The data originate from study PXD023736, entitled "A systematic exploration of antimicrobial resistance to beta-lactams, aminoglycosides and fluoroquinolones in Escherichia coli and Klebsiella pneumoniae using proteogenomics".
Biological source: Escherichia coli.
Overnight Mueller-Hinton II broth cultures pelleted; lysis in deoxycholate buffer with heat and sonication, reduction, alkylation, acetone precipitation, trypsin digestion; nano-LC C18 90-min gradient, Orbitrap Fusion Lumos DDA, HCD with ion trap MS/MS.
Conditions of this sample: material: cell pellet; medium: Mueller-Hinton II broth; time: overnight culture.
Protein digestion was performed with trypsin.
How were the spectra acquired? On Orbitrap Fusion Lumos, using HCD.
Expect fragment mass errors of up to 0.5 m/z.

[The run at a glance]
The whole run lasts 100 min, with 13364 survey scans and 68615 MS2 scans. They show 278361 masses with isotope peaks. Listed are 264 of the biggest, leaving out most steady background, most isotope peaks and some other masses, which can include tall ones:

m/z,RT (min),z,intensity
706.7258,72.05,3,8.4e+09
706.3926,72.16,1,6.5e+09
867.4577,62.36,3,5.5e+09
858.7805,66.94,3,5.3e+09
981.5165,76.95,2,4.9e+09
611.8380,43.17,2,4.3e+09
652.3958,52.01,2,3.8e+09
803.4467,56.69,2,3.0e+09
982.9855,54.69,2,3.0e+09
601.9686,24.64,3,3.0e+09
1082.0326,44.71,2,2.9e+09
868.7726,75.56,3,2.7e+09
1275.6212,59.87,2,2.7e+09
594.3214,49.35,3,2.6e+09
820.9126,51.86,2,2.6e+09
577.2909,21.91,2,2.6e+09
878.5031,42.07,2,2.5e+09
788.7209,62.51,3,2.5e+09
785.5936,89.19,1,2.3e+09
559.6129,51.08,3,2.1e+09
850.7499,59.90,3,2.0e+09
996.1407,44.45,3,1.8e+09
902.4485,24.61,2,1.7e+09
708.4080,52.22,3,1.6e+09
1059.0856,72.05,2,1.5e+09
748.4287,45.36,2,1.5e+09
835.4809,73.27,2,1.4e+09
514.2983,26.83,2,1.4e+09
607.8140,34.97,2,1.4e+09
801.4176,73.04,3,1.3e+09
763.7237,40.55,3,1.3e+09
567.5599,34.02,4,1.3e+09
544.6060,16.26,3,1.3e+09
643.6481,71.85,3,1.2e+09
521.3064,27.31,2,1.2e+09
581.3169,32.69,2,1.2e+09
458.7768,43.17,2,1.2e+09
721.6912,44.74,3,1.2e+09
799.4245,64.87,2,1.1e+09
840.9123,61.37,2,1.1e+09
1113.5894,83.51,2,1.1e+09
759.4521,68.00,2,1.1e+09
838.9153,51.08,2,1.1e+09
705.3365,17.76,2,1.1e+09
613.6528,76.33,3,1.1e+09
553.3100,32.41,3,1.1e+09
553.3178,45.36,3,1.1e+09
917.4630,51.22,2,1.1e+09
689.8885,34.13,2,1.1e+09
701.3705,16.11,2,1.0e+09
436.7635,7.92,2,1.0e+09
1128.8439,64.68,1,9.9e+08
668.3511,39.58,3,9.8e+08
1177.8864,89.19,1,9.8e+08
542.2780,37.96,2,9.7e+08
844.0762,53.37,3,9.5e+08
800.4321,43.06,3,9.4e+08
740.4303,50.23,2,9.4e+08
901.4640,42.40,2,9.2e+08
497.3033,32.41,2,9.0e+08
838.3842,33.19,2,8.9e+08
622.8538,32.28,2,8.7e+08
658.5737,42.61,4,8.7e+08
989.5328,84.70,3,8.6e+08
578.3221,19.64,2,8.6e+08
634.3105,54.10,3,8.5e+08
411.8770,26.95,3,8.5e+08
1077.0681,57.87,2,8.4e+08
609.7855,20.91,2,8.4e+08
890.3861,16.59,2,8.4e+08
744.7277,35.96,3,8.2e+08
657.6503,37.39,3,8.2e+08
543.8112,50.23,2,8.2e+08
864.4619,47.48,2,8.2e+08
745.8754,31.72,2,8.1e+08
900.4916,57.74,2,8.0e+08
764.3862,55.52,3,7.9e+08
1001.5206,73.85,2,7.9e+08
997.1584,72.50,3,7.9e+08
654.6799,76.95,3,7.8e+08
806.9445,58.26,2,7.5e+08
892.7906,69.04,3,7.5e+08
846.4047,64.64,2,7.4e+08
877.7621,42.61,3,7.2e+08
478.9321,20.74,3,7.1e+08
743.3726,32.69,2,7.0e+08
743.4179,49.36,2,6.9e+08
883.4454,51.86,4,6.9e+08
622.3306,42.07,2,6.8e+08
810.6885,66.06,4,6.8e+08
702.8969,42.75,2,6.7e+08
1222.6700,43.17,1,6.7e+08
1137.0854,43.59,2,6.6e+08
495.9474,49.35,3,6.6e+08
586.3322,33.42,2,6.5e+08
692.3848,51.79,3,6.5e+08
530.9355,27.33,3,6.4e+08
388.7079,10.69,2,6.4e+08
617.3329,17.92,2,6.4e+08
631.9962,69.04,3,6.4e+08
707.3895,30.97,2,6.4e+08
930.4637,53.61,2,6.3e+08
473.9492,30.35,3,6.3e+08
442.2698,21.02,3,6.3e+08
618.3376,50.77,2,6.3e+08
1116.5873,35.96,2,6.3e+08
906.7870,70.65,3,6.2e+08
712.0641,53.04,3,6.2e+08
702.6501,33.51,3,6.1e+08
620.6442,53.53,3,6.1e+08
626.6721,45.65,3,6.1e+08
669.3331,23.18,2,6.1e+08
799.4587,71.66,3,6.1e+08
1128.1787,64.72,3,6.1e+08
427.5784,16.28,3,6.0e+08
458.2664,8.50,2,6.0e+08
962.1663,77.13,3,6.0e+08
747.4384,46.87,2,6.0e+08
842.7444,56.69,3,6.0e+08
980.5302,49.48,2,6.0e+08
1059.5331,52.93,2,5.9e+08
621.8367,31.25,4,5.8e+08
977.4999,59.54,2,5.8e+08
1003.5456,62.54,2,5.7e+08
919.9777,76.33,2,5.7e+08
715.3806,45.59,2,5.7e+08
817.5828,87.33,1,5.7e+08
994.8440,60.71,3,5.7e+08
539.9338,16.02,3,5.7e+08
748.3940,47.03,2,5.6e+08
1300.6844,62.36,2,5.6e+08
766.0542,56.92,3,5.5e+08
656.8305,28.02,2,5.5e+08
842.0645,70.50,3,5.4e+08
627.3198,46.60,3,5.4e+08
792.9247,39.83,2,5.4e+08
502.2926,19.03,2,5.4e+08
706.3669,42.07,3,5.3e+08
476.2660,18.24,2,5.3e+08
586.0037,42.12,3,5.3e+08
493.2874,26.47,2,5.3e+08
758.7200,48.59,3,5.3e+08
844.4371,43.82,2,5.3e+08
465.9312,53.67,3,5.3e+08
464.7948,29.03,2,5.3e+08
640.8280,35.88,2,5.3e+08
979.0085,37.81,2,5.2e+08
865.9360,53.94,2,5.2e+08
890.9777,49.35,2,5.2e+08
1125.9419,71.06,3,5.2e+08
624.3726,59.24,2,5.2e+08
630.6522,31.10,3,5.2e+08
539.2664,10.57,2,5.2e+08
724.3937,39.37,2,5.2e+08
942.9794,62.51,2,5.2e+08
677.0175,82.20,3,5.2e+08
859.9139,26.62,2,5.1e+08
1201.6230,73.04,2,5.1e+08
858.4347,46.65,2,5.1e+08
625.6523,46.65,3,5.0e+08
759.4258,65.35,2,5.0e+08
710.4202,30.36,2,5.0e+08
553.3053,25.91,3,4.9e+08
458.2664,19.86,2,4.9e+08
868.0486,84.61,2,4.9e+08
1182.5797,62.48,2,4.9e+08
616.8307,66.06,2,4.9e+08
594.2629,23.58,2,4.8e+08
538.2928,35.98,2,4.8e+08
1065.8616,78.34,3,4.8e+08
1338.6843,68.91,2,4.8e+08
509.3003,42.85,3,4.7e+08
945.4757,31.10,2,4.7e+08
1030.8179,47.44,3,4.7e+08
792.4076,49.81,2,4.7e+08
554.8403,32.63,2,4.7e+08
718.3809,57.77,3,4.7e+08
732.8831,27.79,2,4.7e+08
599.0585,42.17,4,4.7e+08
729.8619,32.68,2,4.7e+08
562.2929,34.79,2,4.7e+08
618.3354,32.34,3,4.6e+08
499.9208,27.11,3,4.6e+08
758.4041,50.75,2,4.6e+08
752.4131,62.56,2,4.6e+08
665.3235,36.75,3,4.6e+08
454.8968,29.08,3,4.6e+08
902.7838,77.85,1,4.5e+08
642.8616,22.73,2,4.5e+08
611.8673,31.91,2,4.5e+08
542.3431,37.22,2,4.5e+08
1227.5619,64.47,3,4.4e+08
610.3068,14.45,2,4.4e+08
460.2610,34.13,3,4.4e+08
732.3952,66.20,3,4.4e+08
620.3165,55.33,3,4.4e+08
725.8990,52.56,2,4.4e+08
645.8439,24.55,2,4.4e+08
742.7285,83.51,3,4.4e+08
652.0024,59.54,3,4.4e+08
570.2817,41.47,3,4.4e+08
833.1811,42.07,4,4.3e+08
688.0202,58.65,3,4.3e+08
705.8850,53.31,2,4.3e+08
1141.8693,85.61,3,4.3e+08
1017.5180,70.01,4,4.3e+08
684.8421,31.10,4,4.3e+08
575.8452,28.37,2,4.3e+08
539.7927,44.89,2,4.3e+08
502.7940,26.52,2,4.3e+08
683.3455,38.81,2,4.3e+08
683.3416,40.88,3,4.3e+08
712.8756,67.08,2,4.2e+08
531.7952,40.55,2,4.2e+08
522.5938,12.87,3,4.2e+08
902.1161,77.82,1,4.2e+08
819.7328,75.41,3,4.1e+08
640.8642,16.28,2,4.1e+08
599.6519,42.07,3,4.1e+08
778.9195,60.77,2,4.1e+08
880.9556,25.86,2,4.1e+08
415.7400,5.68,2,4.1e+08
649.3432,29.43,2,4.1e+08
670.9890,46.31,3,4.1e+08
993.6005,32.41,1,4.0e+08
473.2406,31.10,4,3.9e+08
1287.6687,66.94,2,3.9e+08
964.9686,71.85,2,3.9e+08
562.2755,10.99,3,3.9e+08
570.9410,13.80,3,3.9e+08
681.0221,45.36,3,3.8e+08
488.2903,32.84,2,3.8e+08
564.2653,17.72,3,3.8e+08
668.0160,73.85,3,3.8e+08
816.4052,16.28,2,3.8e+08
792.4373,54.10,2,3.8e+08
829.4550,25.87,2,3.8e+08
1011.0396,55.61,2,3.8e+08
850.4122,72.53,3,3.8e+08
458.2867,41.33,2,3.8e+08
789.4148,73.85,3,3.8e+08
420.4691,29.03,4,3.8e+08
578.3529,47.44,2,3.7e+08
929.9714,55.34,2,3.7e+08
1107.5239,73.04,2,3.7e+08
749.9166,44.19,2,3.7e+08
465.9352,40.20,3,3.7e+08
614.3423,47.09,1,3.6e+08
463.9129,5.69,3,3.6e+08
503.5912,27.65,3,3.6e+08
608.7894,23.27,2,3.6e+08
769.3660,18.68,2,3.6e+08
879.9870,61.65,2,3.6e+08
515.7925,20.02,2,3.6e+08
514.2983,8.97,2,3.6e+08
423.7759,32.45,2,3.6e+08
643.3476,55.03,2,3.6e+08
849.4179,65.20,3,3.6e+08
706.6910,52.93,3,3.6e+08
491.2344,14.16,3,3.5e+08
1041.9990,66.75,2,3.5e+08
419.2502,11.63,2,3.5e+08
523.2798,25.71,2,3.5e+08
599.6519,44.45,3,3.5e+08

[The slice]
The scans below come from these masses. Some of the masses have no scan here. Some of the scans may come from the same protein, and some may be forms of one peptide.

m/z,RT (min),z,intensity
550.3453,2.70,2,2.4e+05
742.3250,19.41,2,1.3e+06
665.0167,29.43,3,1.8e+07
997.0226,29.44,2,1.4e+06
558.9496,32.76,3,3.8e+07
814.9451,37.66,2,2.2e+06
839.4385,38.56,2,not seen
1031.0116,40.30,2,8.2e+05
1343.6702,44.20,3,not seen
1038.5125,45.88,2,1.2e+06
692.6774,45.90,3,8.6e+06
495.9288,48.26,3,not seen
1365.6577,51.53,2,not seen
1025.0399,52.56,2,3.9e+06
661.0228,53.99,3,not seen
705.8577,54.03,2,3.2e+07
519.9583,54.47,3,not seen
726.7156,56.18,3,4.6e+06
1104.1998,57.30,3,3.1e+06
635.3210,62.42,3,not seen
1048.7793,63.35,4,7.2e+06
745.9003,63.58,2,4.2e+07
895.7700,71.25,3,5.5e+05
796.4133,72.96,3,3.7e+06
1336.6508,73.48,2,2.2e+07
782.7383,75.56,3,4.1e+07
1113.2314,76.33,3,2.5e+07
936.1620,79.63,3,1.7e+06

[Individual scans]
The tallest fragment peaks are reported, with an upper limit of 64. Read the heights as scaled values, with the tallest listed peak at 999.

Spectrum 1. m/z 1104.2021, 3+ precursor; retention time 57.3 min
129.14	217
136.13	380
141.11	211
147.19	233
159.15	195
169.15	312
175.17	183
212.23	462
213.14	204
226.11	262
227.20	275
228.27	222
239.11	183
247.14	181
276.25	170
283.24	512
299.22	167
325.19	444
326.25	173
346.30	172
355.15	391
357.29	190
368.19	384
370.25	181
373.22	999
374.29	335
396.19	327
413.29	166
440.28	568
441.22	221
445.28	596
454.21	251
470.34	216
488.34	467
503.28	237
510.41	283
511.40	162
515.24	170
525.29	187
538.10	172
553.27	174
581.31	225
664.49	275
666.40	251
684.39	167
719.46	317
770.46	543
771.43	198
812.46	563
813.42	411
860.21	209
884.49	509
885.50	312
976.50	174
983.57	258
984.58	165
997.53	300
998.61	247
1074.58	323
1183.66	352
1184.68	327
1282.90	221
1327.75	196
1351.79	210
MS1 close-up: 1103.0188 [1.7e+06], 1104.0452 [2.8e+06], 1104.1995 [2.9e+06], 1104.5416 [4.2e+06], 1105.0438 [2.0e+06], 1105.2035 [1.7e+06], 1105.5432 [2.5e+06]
Sequences that fit:
1. THSSYGNIDVLQQAC(cam)PQEVWINPIDAQAR, 0.99
Protein: Probable dimethyl sulfoxide reductase chain YnfF (ynfF, P77783)
Matched peaks: y1 at 175.17 | y4 at 445.28 | y7 at 770.46 | y8 at 884.49 | y9 at 997.53 | y10 at 1183.66 | y22^2+ at 1282.90 | b2 at 239.11 | b4 at 413.29 | b9^2+ at 488.34 | b10 at 1074.58 | b10^2+ at 538.10 | y3-NH3 at 357.29 | immonium Y at 136.13 | immonium W at 159.15 | y7 isotope at 771.43 | y8 isotope at 885.50 | y10 isotope at 1184.68

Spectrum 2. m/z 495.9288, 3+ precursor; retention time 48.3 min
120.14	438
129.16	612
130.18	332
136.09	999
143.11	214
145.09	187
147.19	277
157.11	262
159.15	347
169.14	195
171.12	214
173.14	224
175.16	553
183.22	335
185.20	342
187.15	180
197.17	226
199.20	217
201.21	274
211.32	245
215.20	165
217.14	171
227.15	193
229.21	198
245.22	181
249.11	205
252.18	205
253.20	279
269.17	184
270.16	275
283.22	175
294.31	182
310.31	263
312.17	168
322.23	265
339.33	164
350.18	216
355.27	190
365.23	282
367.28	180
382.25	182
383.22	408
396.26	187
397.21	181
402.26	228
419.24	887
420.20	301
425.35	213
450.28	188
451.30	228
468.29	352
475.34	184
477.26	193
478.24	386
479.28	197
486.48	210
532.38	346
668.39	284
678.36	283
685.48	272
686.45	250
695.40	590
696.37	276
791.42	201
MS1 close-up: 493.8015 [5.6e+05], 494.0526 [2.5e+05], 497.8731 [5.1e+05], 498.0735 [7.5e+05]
Sequences that fit:
1. KTGFDEIYLPFR, 0.99
Protein: Putative oxidoreductase AegA (aegA, P37127)
Matched peaks: y1 at 175.16 | y2 at 322.23 | y3 at 419.24 | y4 at 532.38 | y5 at 695.40 | b6 at 678.36 | b7 at 791.42 | y1-H2O at 157.11 | y3-NH3 at 402.26 | b3-H2O at 269.17 | b3-NH3 at 270.16 | immonium F at 120.14 | immonium Y at 136.09 | y3 isotope at 420.20 | y5 isotope at 696.37

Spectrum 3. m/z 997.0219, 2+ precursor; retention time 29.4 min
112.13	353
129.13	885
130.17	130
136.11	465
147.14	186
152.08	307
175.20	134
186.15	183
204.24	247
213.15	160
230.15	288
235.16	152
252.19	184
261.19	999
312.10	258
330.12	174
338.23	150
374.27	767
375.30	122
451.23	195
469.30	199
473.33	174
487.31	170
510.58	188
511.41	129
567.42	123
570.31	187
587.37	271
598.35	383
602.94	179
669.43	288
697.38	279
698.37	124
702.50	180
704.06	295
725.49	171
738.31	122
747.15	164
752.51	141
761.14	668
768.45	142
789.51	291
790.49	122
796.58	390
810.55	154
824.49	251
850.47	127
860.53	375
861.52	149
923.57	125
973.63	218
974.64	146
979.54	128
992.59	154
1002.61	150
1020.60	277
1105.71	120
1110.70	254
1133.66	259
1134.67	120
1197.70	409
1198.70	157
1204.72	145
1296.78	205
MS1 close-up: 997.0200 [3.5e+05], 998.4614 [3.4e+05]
Sequences that fit:
1. (pyro)-QATKGEVVSHIASDNVLGGK, 0.99
Protein: Ribose import binding protein RbsB (rbsB, P02925)
Matched peaks: y1 at 147.14 | y2 at 204.24 | y3 at 261.19 | y4 at 374.27 | y5 at 473.33 | y6 at 587.37 | y7 at 702.50 | y8 at 789.51 | y9 at 860.53 | y10 at 973.63 | y10^2+ at 487.31 | y11 at 1110.70 | y12 at 1197.70 | y13 at 1296.78 | b1 at 112.13 | b5 at 469.30 | b6 at 598.35 | b7 at 697.38 | b8 at 796.58 | b10 at 1020.60 | b11 at 1133.66 | b11^2+ at 567.42 | b12 at 1204.72 | b12^2+ at 602.94 | b14^2+ at 704.06 | b15^2+ at 761.14 | y1-H2O at 129.13 | y2-H2O at 186.15 | b5-H2O at 451.23 | b10-H2O at 1002.61 | a7 at 669.43 | a8 at 768.45 | a10 at 992.59 | a11 at 1105.71 | a6 or y6-NH3 at 570.31 | y4 isotope at 375.30 | b7 isotope at 698.37 | y8 isotope at 790.49 | y9 isotope at 861.52 | y10 isotope at 974.64 | b11 isotope at 1134.67 | y12 isotope at 1198.70

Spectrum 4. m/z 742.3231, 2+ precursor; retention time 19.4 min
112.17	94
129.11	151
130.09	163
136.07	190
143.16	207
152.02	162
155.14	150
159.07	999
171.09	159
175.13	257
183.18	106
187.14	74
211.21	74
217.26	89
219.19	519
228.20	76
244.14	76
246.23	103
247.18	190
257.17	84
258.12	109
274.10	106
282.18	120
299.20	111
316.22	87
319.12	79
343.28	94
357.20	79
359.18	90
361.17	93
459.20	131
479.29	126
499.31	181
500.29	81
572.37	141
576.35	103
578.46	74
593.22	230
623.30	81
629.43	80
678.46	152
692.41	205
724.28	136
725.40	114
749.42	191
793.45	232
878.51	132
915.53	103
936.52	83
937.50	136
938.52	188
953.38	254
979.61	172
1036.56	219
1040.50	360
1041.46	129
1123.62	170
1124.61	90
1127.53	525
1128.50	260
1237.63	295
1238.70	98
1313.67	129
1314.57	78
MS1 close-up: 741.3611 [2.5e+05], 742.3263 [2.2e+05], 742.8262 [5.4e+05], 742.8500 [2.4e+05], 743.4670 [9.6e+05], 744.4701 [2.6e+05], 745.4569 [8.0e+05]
Sequences that fit:
1. AVWSSC(cam)TVNC(cam)GSR, 0.99
Protein: Probable dimethyl sulfoxide reductase chain YnfF (ynfF, P77783)
Matched peaks: y1 at 175.13 | y3 at 319.12 | y4 at 479.29 | y5 at 593.22 | y6 at 692.41 | y7 at 793.45 | y8 at 953.38 | y9 at 1040.50 | y10 at 1127.53 | y11 at 1313.67 | b2 at 171.09 | b3 at 357.20 | y2-H2O at 244.14 | y5-NH3 at 576.35 | a2 at 143.16 | immonium W at 159.07 | y9 isotope at 1041.46 | y10 isotope at 1128.50 | y11 isotope at 1314.57

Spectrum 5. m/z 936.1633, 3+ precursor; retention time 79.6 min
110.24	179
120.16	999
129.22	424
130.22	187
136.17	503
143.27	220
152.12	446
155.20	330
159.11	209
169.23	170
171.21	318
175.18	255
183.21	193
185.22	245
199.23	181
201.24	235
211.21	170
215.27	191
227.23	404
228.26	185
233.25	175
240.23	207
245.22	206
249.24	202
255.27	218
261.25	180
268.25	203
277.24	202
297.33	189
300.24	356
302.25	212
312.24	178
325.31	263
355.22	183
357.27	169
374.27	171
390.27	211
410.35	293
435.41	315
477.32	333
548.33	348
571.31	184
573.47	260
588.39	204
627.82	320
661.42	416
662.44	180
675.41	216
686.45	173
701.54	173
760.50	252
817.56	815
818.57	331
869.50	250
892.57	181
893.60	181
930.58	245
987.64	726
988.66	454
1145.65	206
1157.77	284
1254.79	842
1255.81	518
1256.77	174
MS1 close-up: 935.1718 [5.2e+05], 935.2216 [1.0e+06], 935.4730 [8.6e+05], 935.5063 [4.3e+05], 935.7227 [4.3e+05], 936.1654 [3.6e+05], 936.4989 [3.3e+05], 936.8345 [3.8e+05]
Sequences that fit:
1. IYPIAQC(cam)NNAFIFPGIGLGVIASGASR, 0.99
Protein: NAD-dependent malic enzyme (maeA, P26616)
Matched peaks: y1 at 175.18 | y4 at 390.27 | y5 at 477.32 | y6 at 548.33 | y7 at 661.42 | y8 at 760.50 | y9 at 817.56 | y10 at 930.58 | y11 at 987.64 | y13 at 1157.77 | y14 at 1254.79 | y14^2+ at 627.82 | y15^2+ at 701.54 | b2 at 277.24 | b3 at 374.27 | b6 at 686.45 | b10 at 1145.65 | b10^2+ at 573.47 | y2-NH3 at 245.22 | a2 at 249.24 | immonium F at 120.16 | immonium Y at 136.17 | y7 isotope at 662.44 | y9 isotope at 818.57 | y11 isotope at 988.66 | y14 isotope at 1255.81

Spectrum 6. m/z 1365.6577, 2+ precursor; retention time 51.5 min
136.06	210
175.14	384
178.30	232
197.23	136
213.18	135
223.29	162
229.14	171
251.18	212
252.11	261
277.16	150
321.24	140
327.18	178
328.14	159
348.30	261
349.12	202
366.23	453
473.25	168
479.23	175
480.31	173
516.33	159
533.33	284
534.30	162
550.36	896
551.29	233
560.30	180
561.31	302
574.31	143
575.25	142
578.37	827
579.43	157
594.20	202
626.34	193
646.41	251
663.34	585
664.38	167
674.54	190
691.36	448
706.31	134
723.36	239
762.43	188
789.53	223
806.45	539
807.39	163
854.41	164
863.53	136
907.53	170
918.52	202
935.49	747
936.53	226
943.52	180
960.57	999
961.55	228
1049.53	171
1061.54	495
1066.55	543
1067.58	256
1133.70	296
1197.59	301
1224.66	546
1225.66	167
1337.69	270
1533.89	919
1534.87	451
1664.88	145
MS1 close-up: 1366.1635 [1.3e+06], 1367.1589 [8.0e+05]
Sequences that fit:
1. LVNNHLDEMMPVIYTPTVGAAC(cam)ER, 0.99
Protein: NAD-dependent malic enzyme (maeA, P26616)
Matched peaks: y1 at 175.14 | y6 at 663.34 | y7 at 762.43 | y8 at 863.53 | y9 at 960.57 | y10 at 1061.54 | y11 at 1224.66 | y12 at 1337.69 | y14 at 1533.89 | y15 at 1664.88 | b2 at 213.18 | b3 at 327.18 | b5 at 578.37 | b6 at 691.36 | b7 at 806.45 | b8 at 935.49 | b9 at 1066.55 | b10 at 1197.59 | y9-NH3 at 943.52 | b5-H2O at 560.30 | b5-NH3 at 561.31 | b6-NH3 at 674.54 | b7-NH3 at 789.53 | b8-NH3 at 918.52 | b9-NH3 at 1049.53 | a5 at 550.36 | a8 at 907.53 | immonium Y at 136.06 | b5 isotope at 579.43 | y6 isotope at 664.38 | b7 isotope at 807.39 | b8 isotope at 936.53 | y9 isotope at 961.55 | b9 isotope at 1067.58 | y11 isotope at 1225.66 | y14 isotope at 1534.87

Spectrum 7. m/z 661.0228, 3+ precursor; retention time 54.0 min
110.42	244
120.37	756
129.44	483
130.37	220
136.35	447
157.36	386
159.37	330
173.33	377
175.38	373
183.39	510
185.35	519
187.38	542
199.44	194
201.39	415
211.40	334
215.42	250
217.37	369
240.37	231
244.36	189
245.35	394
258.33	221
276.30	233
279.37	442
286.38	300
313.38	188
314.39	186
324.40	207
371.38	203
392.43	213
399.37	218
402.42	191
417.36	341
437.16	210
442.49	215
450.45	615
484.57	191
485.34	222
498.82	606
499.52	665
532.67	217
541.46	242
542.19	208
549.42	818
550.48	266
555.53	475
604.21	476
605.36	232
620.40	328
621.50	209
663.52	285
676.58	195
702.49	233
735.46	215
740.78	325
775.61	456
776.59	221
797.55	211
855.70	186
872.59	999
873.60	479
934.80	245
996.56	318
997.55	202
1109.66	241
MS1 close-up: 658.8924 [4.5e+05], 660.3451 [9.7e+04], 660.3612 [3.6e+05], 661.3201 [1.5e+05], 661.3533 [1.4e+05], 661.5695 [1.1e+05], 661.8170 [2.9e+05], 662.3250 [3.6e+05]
Sequences that fit:
1. LAEFHHFNLPLLVGMSR, 0.99
Protein: Dihydropteroate synthase (folP, P0AC13)
Matched peaks: y1 at 175.38 | y4 at 450.45 | y5 at 549.42 | y7 at 775.61 | y8 at 872.59 | y8^2+ at 437.16 | y16^2+ at 934.80 | b2 at 185.35 | b6 at 735.46 | b8 at 996.56 | b8^2+ at 498.82 | b9 at 1109.66 | b9^2+ at 555.53 | b10^2+ at 604.21 | y2-H2O at 244.36 | y9-H2O^2+ at 484.57 | a3 at 286.38 | a2 or y1-H2O at 157.36 | immonium H at 110.42 | immonium F at 120.37 | y7 isotope at 776.59 | y8 isotope at 873.60 | b8 isotope at 997.55

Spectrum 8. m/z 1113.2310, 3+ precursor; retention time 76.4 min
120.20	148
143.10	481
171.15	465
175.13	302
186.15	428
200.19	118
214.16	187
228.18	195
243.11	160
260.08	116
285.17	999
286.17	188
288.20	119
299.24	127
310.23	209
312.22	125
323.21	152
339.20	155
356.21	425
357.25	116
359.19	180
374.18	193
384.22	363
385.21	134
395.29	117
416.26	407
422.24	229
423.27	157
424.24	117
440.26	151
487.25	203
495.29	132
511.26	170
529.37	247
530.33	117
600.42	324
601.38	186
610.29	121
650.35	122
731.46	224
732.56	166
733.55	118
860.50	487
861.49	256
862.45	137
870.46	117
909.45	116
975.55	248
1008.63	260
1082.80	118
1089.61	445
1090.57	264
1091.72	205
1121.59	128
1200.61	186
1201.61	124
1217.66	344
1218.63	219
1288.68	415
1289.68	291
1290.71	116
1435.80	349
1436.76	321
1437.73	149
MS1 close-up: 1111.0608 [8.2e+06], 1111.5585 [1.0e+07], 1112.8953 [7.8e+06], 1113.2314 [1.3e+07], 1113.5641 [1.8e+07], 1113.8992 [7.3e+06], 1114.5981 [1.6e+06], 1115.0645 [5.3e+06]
Sequences that fit:
1. GLNVMQNLLTAHPDVQAVFAQNDEMALGALR via the M+1 peak, 0.75
Protein: Ribose import binding protein RbsB (rbsB, P02925), if the peptide is right
Matched peaks: y1 at 175.13 | y2 at 288.20 | y3 at 359.19 | y4 at 416.26 | y5 at 529.37 | y6 at 600.42 | y7 at 731.46 | y8 at 860.50 | y9 at 975.55 | y10 at 1089.61 | y11 at 1217.66 | y12 at 1288.68 | y13 at 1435.80 | b2 at 171.15 | b3 at 285.17 | b4 at 384.22 | b8 at 870.46 | y11-NH3 at 1200.61 | y20-H2O^2+ at 1082.80 | a2 at 143.10 | a4 at 356.21 | a5 at 487.25 | immonium F at 120.20 | b4 isotope at 385.21 | y5 isotope at 530.33 | y8 isotope at 861.49 | y10 isotope at 1090.57 | y11-NH3 isotope at 1201.61 | y11 isotope at 1218.63 | y12 isotope at 1289.68 | y13 isotope at 1436.76

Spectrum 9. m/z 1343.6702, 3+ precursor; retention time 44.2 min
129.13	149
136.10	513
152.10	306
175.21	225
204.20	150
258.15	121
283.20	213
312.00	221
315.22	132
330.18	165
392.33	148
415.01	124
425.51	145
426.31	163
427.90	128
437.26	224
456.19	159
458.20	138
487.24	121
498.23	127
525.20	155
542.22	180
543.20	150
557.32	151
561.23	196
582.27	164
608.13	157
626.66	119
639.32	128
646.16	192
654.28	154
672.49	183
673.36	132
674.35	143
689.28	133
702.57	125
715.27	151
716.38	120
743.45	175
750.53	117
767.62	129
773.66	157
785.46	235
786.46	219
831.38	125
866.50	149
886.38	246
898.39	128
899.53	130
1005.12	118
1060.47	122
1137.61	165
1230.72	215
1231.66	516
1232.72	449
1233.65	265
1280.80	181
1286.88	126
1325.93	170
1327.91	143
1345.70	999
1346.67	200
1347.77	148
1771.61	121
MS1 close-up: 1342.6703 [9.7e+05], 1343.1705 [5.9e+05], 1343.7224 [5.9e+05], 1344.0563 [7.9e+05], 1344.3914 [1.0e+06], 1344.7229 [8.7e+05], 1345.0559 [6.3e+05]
Sequences that fit: unidentified

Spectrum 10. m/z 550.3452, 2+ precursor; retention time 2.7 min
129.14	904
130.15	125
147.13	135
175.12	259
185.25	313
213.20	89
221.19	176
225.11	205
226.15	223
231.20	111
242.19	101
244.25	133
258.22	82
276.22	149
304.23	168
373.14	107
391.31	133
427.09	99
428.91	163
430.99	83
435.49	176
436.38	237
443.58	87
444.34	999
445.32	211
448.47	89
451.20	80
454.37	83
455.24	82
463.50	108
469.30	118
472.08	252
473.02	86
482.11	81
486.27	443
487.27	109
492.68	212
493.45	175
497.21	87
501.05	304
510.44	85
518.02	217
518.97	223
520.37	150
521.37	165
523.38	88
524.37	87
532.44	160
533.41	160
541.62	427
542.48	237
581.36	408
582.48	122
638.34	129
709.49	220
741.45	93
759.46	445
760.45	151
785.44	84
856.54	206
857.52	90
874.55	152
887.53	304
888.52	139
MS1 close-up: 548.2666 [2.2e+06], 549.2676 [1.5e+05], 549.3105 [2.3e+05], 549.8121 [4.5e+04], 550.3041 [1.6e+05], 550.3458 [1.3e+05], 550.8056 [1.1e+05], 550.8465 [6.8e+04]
Sequences that fit:
1. VLKGEKVQAK, 0.80
Protein: Ribose import binding protein RbsB (rbsB, P02925), if the peptide is right
Matched peaks: y1 at 147.13 | y7 at 759.46 | y8 at 887.53 | y8^2+ at 444.34 | y9^2+ at 501.05 | b2 at 213.20 | y1-H2O at 129.14 | b6-NH3 at 638.34 | a2 at 185.25 | p-H2O^2+ at 541.62 | y7 isotope at 760.45 | y8 isotope at 888.52

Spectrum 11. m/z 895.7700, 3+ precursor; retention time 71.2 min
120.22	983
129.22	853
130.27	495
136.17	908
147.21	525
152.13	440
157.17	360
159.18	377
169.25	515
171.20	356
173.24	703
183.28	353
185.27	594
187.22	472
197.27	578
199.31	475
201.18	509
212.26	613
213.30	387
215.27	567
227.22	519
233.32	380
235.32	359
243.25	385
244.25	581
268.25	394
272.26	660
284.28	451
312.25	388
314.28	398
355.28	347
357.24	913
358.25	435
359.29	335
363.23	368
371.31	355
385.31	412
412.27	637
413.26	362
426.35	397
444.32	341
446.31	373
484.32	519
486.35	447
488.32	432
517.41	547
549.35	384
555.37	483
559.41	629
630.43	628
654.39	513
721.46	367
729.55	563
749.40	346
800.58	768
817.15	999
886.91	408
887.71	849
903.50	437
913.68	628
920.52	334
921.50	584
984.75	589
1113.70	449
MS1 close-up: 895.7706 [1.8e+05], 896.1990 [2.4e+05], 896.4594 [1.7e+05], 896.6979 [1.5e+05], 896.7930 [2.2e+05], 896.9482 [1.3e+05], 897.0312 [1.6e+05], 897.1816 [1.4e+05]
Sequences that fit: no reliable match

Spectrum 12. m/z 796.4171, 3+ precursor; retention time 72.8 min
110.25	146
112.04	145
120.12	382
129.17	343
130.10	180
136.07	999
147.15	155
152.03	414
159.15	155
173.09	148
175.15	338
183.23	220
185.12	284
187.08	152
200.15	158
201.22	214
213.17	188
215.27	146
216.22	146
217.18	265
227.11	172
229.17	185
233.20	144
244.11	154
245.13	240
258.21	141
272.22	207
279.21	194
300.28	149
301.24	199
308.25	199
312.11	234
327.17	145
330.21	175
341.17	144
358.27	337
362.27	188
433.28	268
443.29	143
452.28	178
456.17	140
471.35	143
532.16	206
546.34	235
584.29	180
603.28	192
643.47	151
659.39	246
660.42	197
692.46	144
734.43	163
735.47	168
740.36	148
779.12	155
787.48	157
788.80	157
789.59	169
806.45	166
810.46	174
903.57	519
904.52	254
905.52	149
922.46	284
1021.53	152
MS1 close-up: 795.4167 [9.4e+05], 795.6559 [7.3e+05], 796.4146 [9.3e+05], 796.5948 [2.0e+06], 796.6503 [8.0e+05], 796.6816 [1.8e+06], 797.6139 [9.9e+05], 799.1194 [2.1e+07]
Sequences that fit:
1. AGLPNEDAPGVYDALPFLIANTK via the M+1 peak, 0.90
Protein: Putative oxidoreductase AegA (aegA, P37127)
Matched peaks: y1 at 147.15 | y3 at 362.27 | y4 at 433.28 | y4^2+ at 217.18 | y5 at 546.34 | y6 at 659.39 | y6^2+ at 330.21 | y7 at 806.45 | y8 at 903.57 | y8^2+ at 452.28 | b10 at 922.46 | b11 at 1021.53 | a8 at 740.36 | b2 or y1-H2O at 129.17 | immonium F at 120.12 | immonium Y at 136.07 | y8 isotope at 904.52

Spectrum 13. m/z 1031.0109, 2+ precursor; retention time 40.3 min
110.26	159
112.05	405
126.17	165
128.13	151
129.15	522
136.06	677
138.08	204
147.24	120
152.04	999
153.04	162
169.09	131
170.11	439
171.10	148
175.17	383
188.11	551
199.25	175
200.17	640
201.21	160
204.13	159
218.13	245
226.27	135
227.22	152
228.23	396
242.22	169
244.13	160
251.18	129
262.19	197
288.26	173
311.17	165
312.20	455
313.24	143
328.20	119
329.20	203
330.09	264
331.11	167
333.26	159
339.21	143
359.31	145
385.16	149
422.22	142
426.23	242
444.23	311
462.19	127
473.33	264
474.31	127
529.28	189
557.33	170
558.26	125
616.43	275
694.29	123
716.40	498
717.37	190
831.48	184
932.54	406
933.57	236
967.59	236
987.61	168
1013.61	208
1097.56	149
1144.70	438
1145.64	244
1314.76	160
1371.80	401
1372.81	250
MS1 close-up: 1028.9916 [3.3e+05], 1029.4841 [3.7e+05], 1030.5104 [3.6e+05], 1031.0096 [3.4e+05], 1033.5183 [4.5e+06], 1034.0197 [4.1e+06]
Sequences that fit:
1. NITC(cam)AEGGLIVTDNENIAR via the M+1 peak, 0.50
2. NITC(cam)AEGGLIVTDNENLAR via the M+1 peak, 0.50
Protein: UDP-4-amino-4-deoxy-L-arabinose--oxoglutarate aminotransferase (arnB, P77690)
Matched peaks (first sequence): y1 at 175.17 | y3 at 359.31 | y4 at 473.33 | y6 at 716.40 | y7 at 831.48 | y8 at 932.54 | y10 at 1144.70 | y12 at 1314.76 | y13 at 1371.80 | b2 at 228.23 | b3 at 329.20 | y9-H2O at 1013.61 | b3-H2O at 311.17 | b3-NH3 at 312.20 | a2 at 200.17 | y6 isotope at 717.37 | y8 isotope at 933.57 | y10 isotope at 1145.64 | y13 isotope at 1372.81

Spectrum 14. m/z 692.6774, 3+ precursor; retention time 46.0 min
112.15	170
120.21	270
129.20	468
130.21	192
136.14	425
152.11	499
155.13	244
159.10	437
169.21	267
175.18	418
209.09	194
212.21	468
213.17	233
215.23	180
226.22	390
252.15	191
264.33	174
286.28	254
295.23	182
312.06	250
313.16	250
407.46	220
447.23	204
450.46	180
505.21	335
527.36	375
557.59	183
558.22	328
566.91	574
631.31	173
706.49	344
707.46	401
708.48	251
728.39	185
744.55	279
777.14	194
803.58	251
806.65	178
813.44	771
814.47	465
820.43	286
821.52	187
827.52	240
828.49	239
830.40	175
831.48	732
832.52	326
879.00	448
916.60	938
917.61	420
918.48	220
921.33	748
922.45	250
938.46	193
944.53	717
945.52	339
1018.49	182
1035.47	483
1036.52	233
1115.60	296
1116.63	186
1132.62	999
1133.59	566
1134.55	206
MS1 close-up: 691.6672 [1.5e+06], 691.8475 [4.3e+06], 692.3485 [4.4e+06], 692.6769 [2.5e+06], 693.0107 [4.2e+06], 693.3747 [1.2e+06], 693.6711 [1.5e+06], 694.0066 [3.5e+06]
Sequences that fit:
1. ERFPTLSLPNTEWNSER, 0.99
Protein: UDP-4-amino-4-deoxy-L-arabinose--oxoglutarate aminotransferase (arnB, P77690)
Matched peaks: y1 at 175.18 | y4 at 505.21 | y6 at 820.43 | y7 at 921.33 | y8 at 1035.47 | y9 at 1132.62 | y9^2+ at 566.91 | b5 at 631.31 | b6 at 744.55 | b7 at 831.48 | b8 at 944.53 | b7-H2O or y14-H2O^2+ at 813.44 | immonium F at 120.21 | immonium W at 159.10 | y6 isotope at 821.52 | b7 isotope at 832.52 | y7 isotope at 922.45 | b8 isotope at 945.52 | y8 isotope at 1036.52 | y9 isotope at 1133.59

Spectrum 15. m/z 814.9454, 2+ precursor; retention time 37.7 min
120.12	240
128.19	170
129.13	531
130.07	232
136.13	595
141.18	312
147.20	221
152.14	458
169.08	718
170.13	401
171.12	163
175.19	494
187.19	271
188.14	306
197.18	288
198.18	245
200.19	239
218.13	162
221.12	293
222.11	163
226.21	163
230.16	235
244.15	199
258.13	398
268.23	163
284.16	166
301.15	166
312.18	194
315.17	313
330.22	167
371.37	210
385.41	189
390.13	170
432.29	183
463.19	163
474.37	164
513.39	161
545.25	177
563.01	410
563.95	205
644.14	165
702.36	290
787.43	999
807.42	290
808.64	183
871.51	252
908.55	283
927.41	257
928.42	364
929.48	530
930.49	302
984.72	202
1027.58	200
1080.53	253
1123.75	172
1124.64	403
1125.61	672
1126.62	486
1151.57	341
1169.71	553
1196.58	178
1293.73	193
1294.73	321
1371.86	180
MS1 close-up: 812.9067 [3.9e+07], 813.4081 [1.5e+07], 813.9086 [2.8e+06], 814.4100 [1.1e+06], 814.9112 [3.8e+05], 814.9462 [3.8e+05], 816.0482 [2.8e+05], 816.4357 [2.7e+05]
Sequences that fit:
1. KSMIGQLLNVGPSER, 0.90
Protein: Dihydropteroate synthase (folP, P0AC13)
Matched peaks: y1 at 175.19 | y5 at 545.25 | y6 at 644.14 | y9 at 984.72 | y11 at 1169.71 | b3-NH3 at 330.22 | b11-H2O at 1123.75 | a2 at 188.14 | a4 at 432.29 | y8 or b8 at 871.51

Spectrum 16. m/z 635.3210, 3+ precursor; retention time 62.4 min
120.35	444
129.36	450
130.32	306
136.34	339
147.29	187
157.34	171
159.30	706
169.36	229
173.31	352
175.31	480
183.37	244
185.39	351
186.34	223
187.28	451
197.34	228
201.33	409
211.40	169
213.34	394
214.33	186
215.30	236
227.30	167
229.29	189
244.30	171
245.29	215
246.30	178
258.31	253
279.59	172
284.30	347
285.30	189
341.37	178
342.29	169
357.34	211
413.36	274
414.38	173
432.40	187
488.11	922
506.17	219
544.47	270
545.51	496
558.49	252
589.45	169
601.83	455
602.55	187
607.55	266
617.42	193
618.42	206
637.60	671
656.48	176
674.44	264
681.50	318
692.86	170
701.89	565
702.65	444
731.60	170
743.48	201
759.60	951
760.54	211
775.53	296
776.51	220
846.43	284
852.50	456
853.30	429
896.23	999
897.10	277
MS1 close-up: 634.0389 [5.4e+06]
Sequences that fit:
1. ISWDEALDTISDNLRR, 0.99
Protein: Probable dimethyl sulfoxide reductase chain YnfF (ynfF, P77783)
Matched peaks: y1 at 175.31 | y4 at 558.49 | y8^2+ at 488.11 | y9^2+ at 545.51 | y10^2+ at 601.83 | y11^2+ at 637.60 | y12^2+ at 701.89 | y13^2+ at 759.60 | y14^2+ at 852.50 | y15^2+ at 896.23 | b2 at 201.33 | y5-NH3 at 656.48 | y6-NH3 at 743.48 | b2-H2O at 183.37 | b11-H2O^2+ at 607.55 | a2 at 173.31 | immonium W at 159.30

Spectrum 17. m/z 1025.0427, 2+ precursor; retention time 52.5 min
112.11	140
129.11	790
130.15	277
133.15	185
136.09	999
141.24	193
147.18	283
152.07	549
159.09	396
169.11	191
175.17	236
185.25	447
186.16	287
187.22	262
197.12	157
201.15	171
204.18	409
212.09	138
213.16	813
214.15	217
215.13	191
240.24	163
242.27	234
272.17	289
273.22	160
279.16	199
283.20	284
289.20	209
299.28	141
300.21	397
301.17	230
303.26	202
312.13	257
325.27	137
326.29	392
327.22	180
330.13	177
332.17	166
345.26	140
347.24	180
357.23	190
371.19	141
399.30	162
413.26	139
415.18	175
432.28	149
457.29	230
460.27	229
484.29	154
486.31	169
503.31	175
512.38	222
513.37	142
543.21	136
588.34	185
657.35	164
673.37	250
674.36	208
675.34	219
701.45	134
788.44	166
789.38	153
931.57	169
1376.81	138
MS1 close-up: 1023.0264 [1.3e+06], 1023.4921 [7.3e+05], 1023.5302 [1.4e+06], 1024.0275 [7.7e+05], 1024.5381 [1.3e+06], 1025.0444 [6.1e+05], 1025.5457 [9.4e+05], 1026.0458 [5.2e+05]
Sequences that fit:
1. LTC(cam)QGNPAYLTEIQISIK, 0.99
Protein: Ribonuclease I (rna, P21338)
Matched peaks: y1 at 147.18 | y4 at 460.27 | y5 at 588.34 | y6 at 701.45 | y8 at 931.57 | b4 at 503.31 | y1-H2O at 129.11 | y2-H2O at 242.27 | y3-NH3 at 330.13 | b2-H2O at 197.12 | b3-H2O at 357.23 | b4-NH3 at 486.31 | b5-NH3 at 543.21 | b6-NH3 at 657.35 | y3 or a3 at 347.24 | immonium Y at 136.09

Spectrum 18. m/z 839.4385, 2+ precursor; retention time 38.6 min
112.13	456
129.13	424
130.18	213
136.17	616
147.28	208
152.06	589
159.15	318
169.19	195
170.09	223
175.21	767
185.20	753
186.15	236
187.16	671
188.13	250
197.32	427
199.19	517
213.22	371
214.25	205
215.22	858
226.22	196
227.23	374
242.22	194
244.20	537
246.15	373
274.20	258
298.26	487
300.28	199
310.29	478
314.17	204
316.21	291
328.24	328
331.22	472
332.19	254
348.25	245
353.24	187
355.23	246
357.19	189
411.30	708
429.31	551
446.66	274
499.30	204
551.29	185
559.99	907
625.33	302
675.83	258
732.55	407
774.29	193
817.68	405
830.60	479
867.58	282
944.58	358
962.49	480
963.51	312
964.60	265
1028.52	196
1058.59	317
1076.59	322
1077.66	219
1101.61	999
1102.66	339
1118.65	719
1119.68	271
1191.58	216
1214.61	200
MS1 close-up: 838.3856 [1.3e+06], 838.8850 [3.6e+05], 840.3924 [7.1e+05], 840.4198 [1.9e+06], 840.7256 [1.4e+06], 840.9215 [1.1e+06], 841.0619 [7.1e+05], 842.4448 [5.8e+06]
Sequences that fit:
1. LTLTMPETMSIERR, 0.99
Protein: Cysteine synthase A (cysK, P0ABK6)
Matched peaks: y1 at 175.21 | y2 at 331.22 | y9 at 1118.65 | y9^2+ at 559.99 | y10^2+ at 625.33 | y11^2+ at 675.83 | y12^2+ at 732.55 | b2 at 215.22 | b3 at 328.24 | b4 at 429.31 | y2-NH3 at 314.17 | b3-H2O at 310.29 | b4-H2O at 411.30 | a2 at 187.16 | a3 at 300.28 | p-H2O^2+ at 830.60 | y9 isotope at 1119.68

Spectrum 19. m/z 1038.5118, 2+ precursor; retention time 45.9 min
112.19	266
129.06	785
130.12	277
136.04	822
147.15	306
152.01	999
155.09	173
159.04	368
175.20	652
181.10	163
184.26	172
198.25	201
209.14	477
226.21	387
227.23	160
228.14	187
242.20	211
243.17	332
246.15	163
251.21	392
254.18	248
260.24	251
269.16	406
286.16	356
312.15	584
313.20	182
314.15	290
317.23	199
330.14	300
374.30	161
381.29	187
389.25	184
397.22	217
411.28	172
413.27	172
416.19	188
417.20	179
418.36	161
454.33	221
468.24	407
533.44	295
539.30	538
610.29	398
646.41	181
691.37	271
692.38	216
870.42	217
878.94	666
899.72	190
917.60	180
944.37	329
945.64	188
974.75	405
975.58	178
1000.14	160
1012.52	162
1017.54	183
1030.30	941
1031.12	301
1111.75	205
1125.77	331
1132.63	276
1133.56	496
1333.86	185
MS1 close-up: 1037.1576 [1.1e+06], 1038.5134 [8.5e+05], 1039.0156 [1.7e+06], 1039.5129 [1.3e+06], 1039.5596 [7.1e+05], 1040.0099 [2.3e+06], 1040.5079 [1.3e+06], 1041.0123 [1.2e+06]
Same neutral mass as scan 14, in a different charge state and at about the same time. The peaks in common include scan 14's b8, y1 and y9.
Sequences that fit:
1. ERFPTLSLPNTEWNSER, 0.90
Protein: UDP-4-amino-4-deoxy-L-arabinose--oxoglutarate aminotransferase (arnB, P77690)
Matched peaks: y1 at 175.20 | y5 at 691.37 | y9 at 1132.63 | b2 at 286.16 | b8 at 944.37 | y8-H2O at 1017.54 | b2-NH3 at 269.16 | b3-NH3 at 416.19 | immonium W at 159.04

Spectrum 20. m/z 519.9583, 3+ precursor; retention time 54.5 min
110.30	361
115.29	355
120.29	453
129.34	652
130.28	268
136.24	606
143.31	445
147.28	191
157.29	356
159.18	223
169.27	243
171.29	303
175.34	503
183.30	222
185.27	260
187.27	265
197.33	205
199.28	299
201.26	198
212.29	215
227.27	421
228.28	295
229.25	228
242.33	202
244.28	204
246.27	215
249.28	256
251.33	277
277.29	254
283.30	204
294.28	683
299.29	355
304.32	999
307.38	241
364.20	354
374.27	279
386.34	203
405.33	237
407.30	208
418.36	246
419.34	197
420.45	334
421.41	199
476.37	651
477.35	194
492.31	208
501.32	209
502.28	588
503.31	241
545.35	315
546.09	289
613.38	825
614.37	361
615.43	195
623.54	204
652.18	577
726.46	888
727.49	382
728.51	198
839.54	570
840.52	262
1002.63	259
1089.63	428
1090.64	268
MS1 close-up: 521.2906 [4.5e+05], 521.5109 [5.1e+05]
Sequences that fit:
1. AALGGVSYIIHGLMR, 0.99
Protein: Probable lipid kinase YegS (yegS, Q8X7H7)
Matched peaks: y1 at 175.34 | y3 at 419.34 | y4 at 476.37 | y5 at 613.38 | y5^2+ at 307.38 | y6 at 726.46 | y7 at 839.54 | y7^2+ at 420.45 | y8 at 1002.63 | y8^2+ at 502.28 | y9 at 1089.63 | y9^2+ at 545.35 | y11^2+ at 623.54 | y12^2+ at 652.18 | immonium H at 110.30 | immonium Y at 136.24 | y4 isotope at 477.35 | y5 isotope at 614.37 | y6 isotope at 727.49 | y7 isotope at 840.52 | y9 isotope at 1090.64

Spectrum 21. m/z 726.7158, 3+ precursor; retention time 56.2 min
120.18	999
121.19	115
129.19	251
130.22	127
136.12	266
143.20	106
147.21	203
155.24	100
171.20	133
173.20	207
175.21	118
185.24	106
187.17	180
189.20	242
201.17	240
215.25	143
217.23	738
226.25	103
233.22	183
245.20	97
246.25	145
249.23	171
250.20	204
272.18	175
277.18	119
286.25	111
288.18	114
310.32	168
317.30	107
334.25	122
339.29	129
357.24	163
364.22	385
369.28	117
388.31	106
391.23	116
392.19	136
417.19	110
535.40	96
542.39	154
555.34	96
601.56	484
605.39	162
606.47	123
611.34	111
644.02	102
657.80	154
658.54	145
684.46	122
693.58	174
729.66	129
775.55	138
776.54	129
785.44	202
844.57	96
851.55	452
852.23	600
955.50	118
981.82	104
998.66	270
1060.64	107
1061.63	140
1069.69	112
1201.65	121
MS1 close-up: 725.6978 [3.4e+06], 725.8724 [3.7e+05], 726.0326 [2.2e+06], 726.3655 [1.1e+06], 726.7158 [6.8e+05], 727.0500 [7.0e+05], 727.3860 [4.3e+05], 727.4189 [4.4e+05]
Sequences that fit:
1. SEFLPFSRPAMGVEELAAVK, 0.90
Protein: UDP-4-amino-4-deoxy-L-arabinose--oxoglutarate aminotransferase (arnB, P77690)
Matched peaks: y1 at 147.21 | y2 at 246.25 | y3 at 317.30 | y4 at 388.31 | y14^2+ at 729.66 | y16^2+ at 851.55 | y18^2+ at 981.82 | b2 at 217.23 | b3 at 364.22 | b9 at 1061.63 | y1-H2O at 129.19 | a2 at 189.20 | immonium F at 120.18

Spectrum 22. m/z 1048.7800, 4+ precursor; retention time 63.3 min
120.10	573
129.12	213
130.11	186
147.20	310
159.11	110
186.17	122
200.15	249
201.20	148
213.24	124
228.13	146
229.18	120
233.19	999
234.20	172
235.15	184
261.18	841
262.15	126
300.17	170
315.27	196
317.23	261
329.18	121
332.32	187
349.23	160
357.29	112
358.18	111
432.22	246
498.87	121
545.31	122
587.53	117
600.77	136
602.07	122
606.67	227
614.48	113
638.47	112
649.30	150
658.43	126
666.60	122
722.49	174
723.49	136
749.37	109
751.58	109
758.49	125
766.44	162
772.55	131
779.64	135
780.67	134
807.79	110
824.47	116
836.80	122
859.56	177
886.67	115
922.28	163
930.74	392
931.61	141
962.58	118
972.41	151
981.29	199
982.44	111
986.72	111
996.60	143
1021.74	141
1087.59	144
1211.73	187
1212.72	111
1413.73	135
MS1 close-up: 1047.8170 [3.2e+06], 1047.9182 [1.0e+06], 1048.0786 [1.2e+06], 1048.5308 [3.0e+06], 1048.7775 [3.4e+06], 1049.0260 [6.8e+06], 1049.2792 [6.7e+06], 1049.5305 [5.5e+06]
Sequences that fit:
1. LFAQGTSLDLSHPHVMGILNVTPDSFSDGGTHNSLIDAVK via the M+1 peak, 0.85
Protein: Dihydropteroate synthase (folP, P0AC13)
Matched peaks: y1 at 147.20 | y3 at 317.23 | y4 at 432.22 | y5 at 545.31 | y6 at 658.43 | y8 at 859.56 | y9 at 996.60 | y9^2+ at 498.87 | y12 at 1211.73 | y14 at 1413.73 | y16^2+ at 824.47 | y18^2+ at 930.74 | y21^2+ at 1087.59 | b2 at 261.18 | b3 at 332.32 | y1-H2O at 129.12 | y20-H2O^2+ at 1021.74 | a2 at 233.19 | immonium F at 120.10 | y12 isotope at 1212.72

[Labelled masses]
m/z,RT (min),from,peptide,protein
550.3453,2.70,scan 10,VLKGEKVQAK (uncertain),"rbsB, if the peptide is right"
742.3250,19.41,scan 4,AVWSSC(cam)TVNC(cam)GSR,ynfF
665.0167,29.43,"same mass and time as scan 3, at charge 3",(pyro)-QATKGEVVSHIASDNVLGGK,rbsB
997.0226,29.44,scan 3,(pyro)-QATKGEVVSHIASDNVLGGK,rbsB
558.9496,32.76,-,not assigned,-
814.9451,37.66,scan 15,KSMIGQLLNVGPSER,folP
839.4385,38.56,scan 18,LTLTMPETMSIERR,cysK
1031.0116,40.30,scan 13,NITC(cam)AEGGLIVTDNENIAR via the M+1 peak (I or L uncertain),arnB
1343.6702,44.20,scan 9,not assigned,-
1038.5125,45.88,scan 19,ERFPTLSLPNTEWNSER,arnB
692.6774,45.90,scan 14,ERFPTLSLPNTEWNSER,arnB
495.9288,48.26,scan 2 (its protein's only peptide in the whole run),KTGFDEIYLPFR,aegA (rests on one peptide)
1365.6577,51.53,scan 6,LVNNHLDEMMPVIYTPTVGAAC(cam)ER,maeA
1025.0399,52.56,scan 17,LTC(cam)QGNPAYLTEIQISIK,rna
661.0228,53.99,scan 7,LAEFHHFNLPLLVGMSR,folP
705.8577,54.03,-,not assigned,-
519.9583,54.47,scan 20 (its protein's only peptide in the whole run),AALGGVSYIIHGLMR,yegS (rests on one peptide)
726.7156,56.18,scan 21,SEFLPFSRPAMGVEELAAVK,arnB
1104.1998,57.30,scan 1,THSSYGNIDVLQQAC(cam)PQEVWINPIDAQAR,ynfF
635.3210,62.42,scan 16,ISWDEALDTISDNLRR,ynfF
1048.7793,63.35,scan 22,LFAQGTSLDLSHPHVMGILNVTPDSFSDGGTHNSLIDAVK via the M+1 peak,folP
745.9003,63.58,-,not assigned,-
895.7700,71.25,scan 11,not assigned,-
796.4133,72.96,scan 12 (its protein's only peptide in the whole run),AGLPNEDAPGVYDALPFLIANTK via the M+1 peak,aegA (rests on one peptide)
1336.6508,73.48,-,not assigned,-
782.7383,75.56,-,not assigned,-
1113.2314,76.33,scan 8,GLNVMQNLLTAHPDVQAVFAQNDEMALGALR via the M+1 peak (uncertain),"rbsB, if the peptide is right"
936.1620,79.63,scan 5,IYPIAQC(cam)NNAFIFPGIGLGVIASGASR,maeA

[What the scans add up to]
- Scans 1, 4 and 16: 3 peptides of Probable dimethyl sulfoxide reductase chain YnfF (ynfF, P77783). These scans cover residues 54-66, 133-148 and 697-725 of its 807 residues.
- Scans 2 and 12: 2 peptides of Putative oxidoreductase AegA (aegA, P37127). These scans cover residues 205-216 and 428-450 of its 659 residues.
- Scans 5 and 6: 2 peptides of NAD-dependent malic enzyme (maeA, P26616). These scans cover residues 91-114 and 455-481 of its 565 residues.
- Scans 7, 15 and 22: 3 peptides of Dihydropteroate synthase (folP, P0AC13). These scans cover residues 3-42 and 204-235 of its 282 residues.
- Scans 13, 14, 19 and 21: 3 peptides of UDP-4-amino-4-deoxy-L-arabinose--oxoglutarate aminotransferase (arnB, P77690). These scans cover residues 8-27, 189-207 and 341-357 of its 385 residues.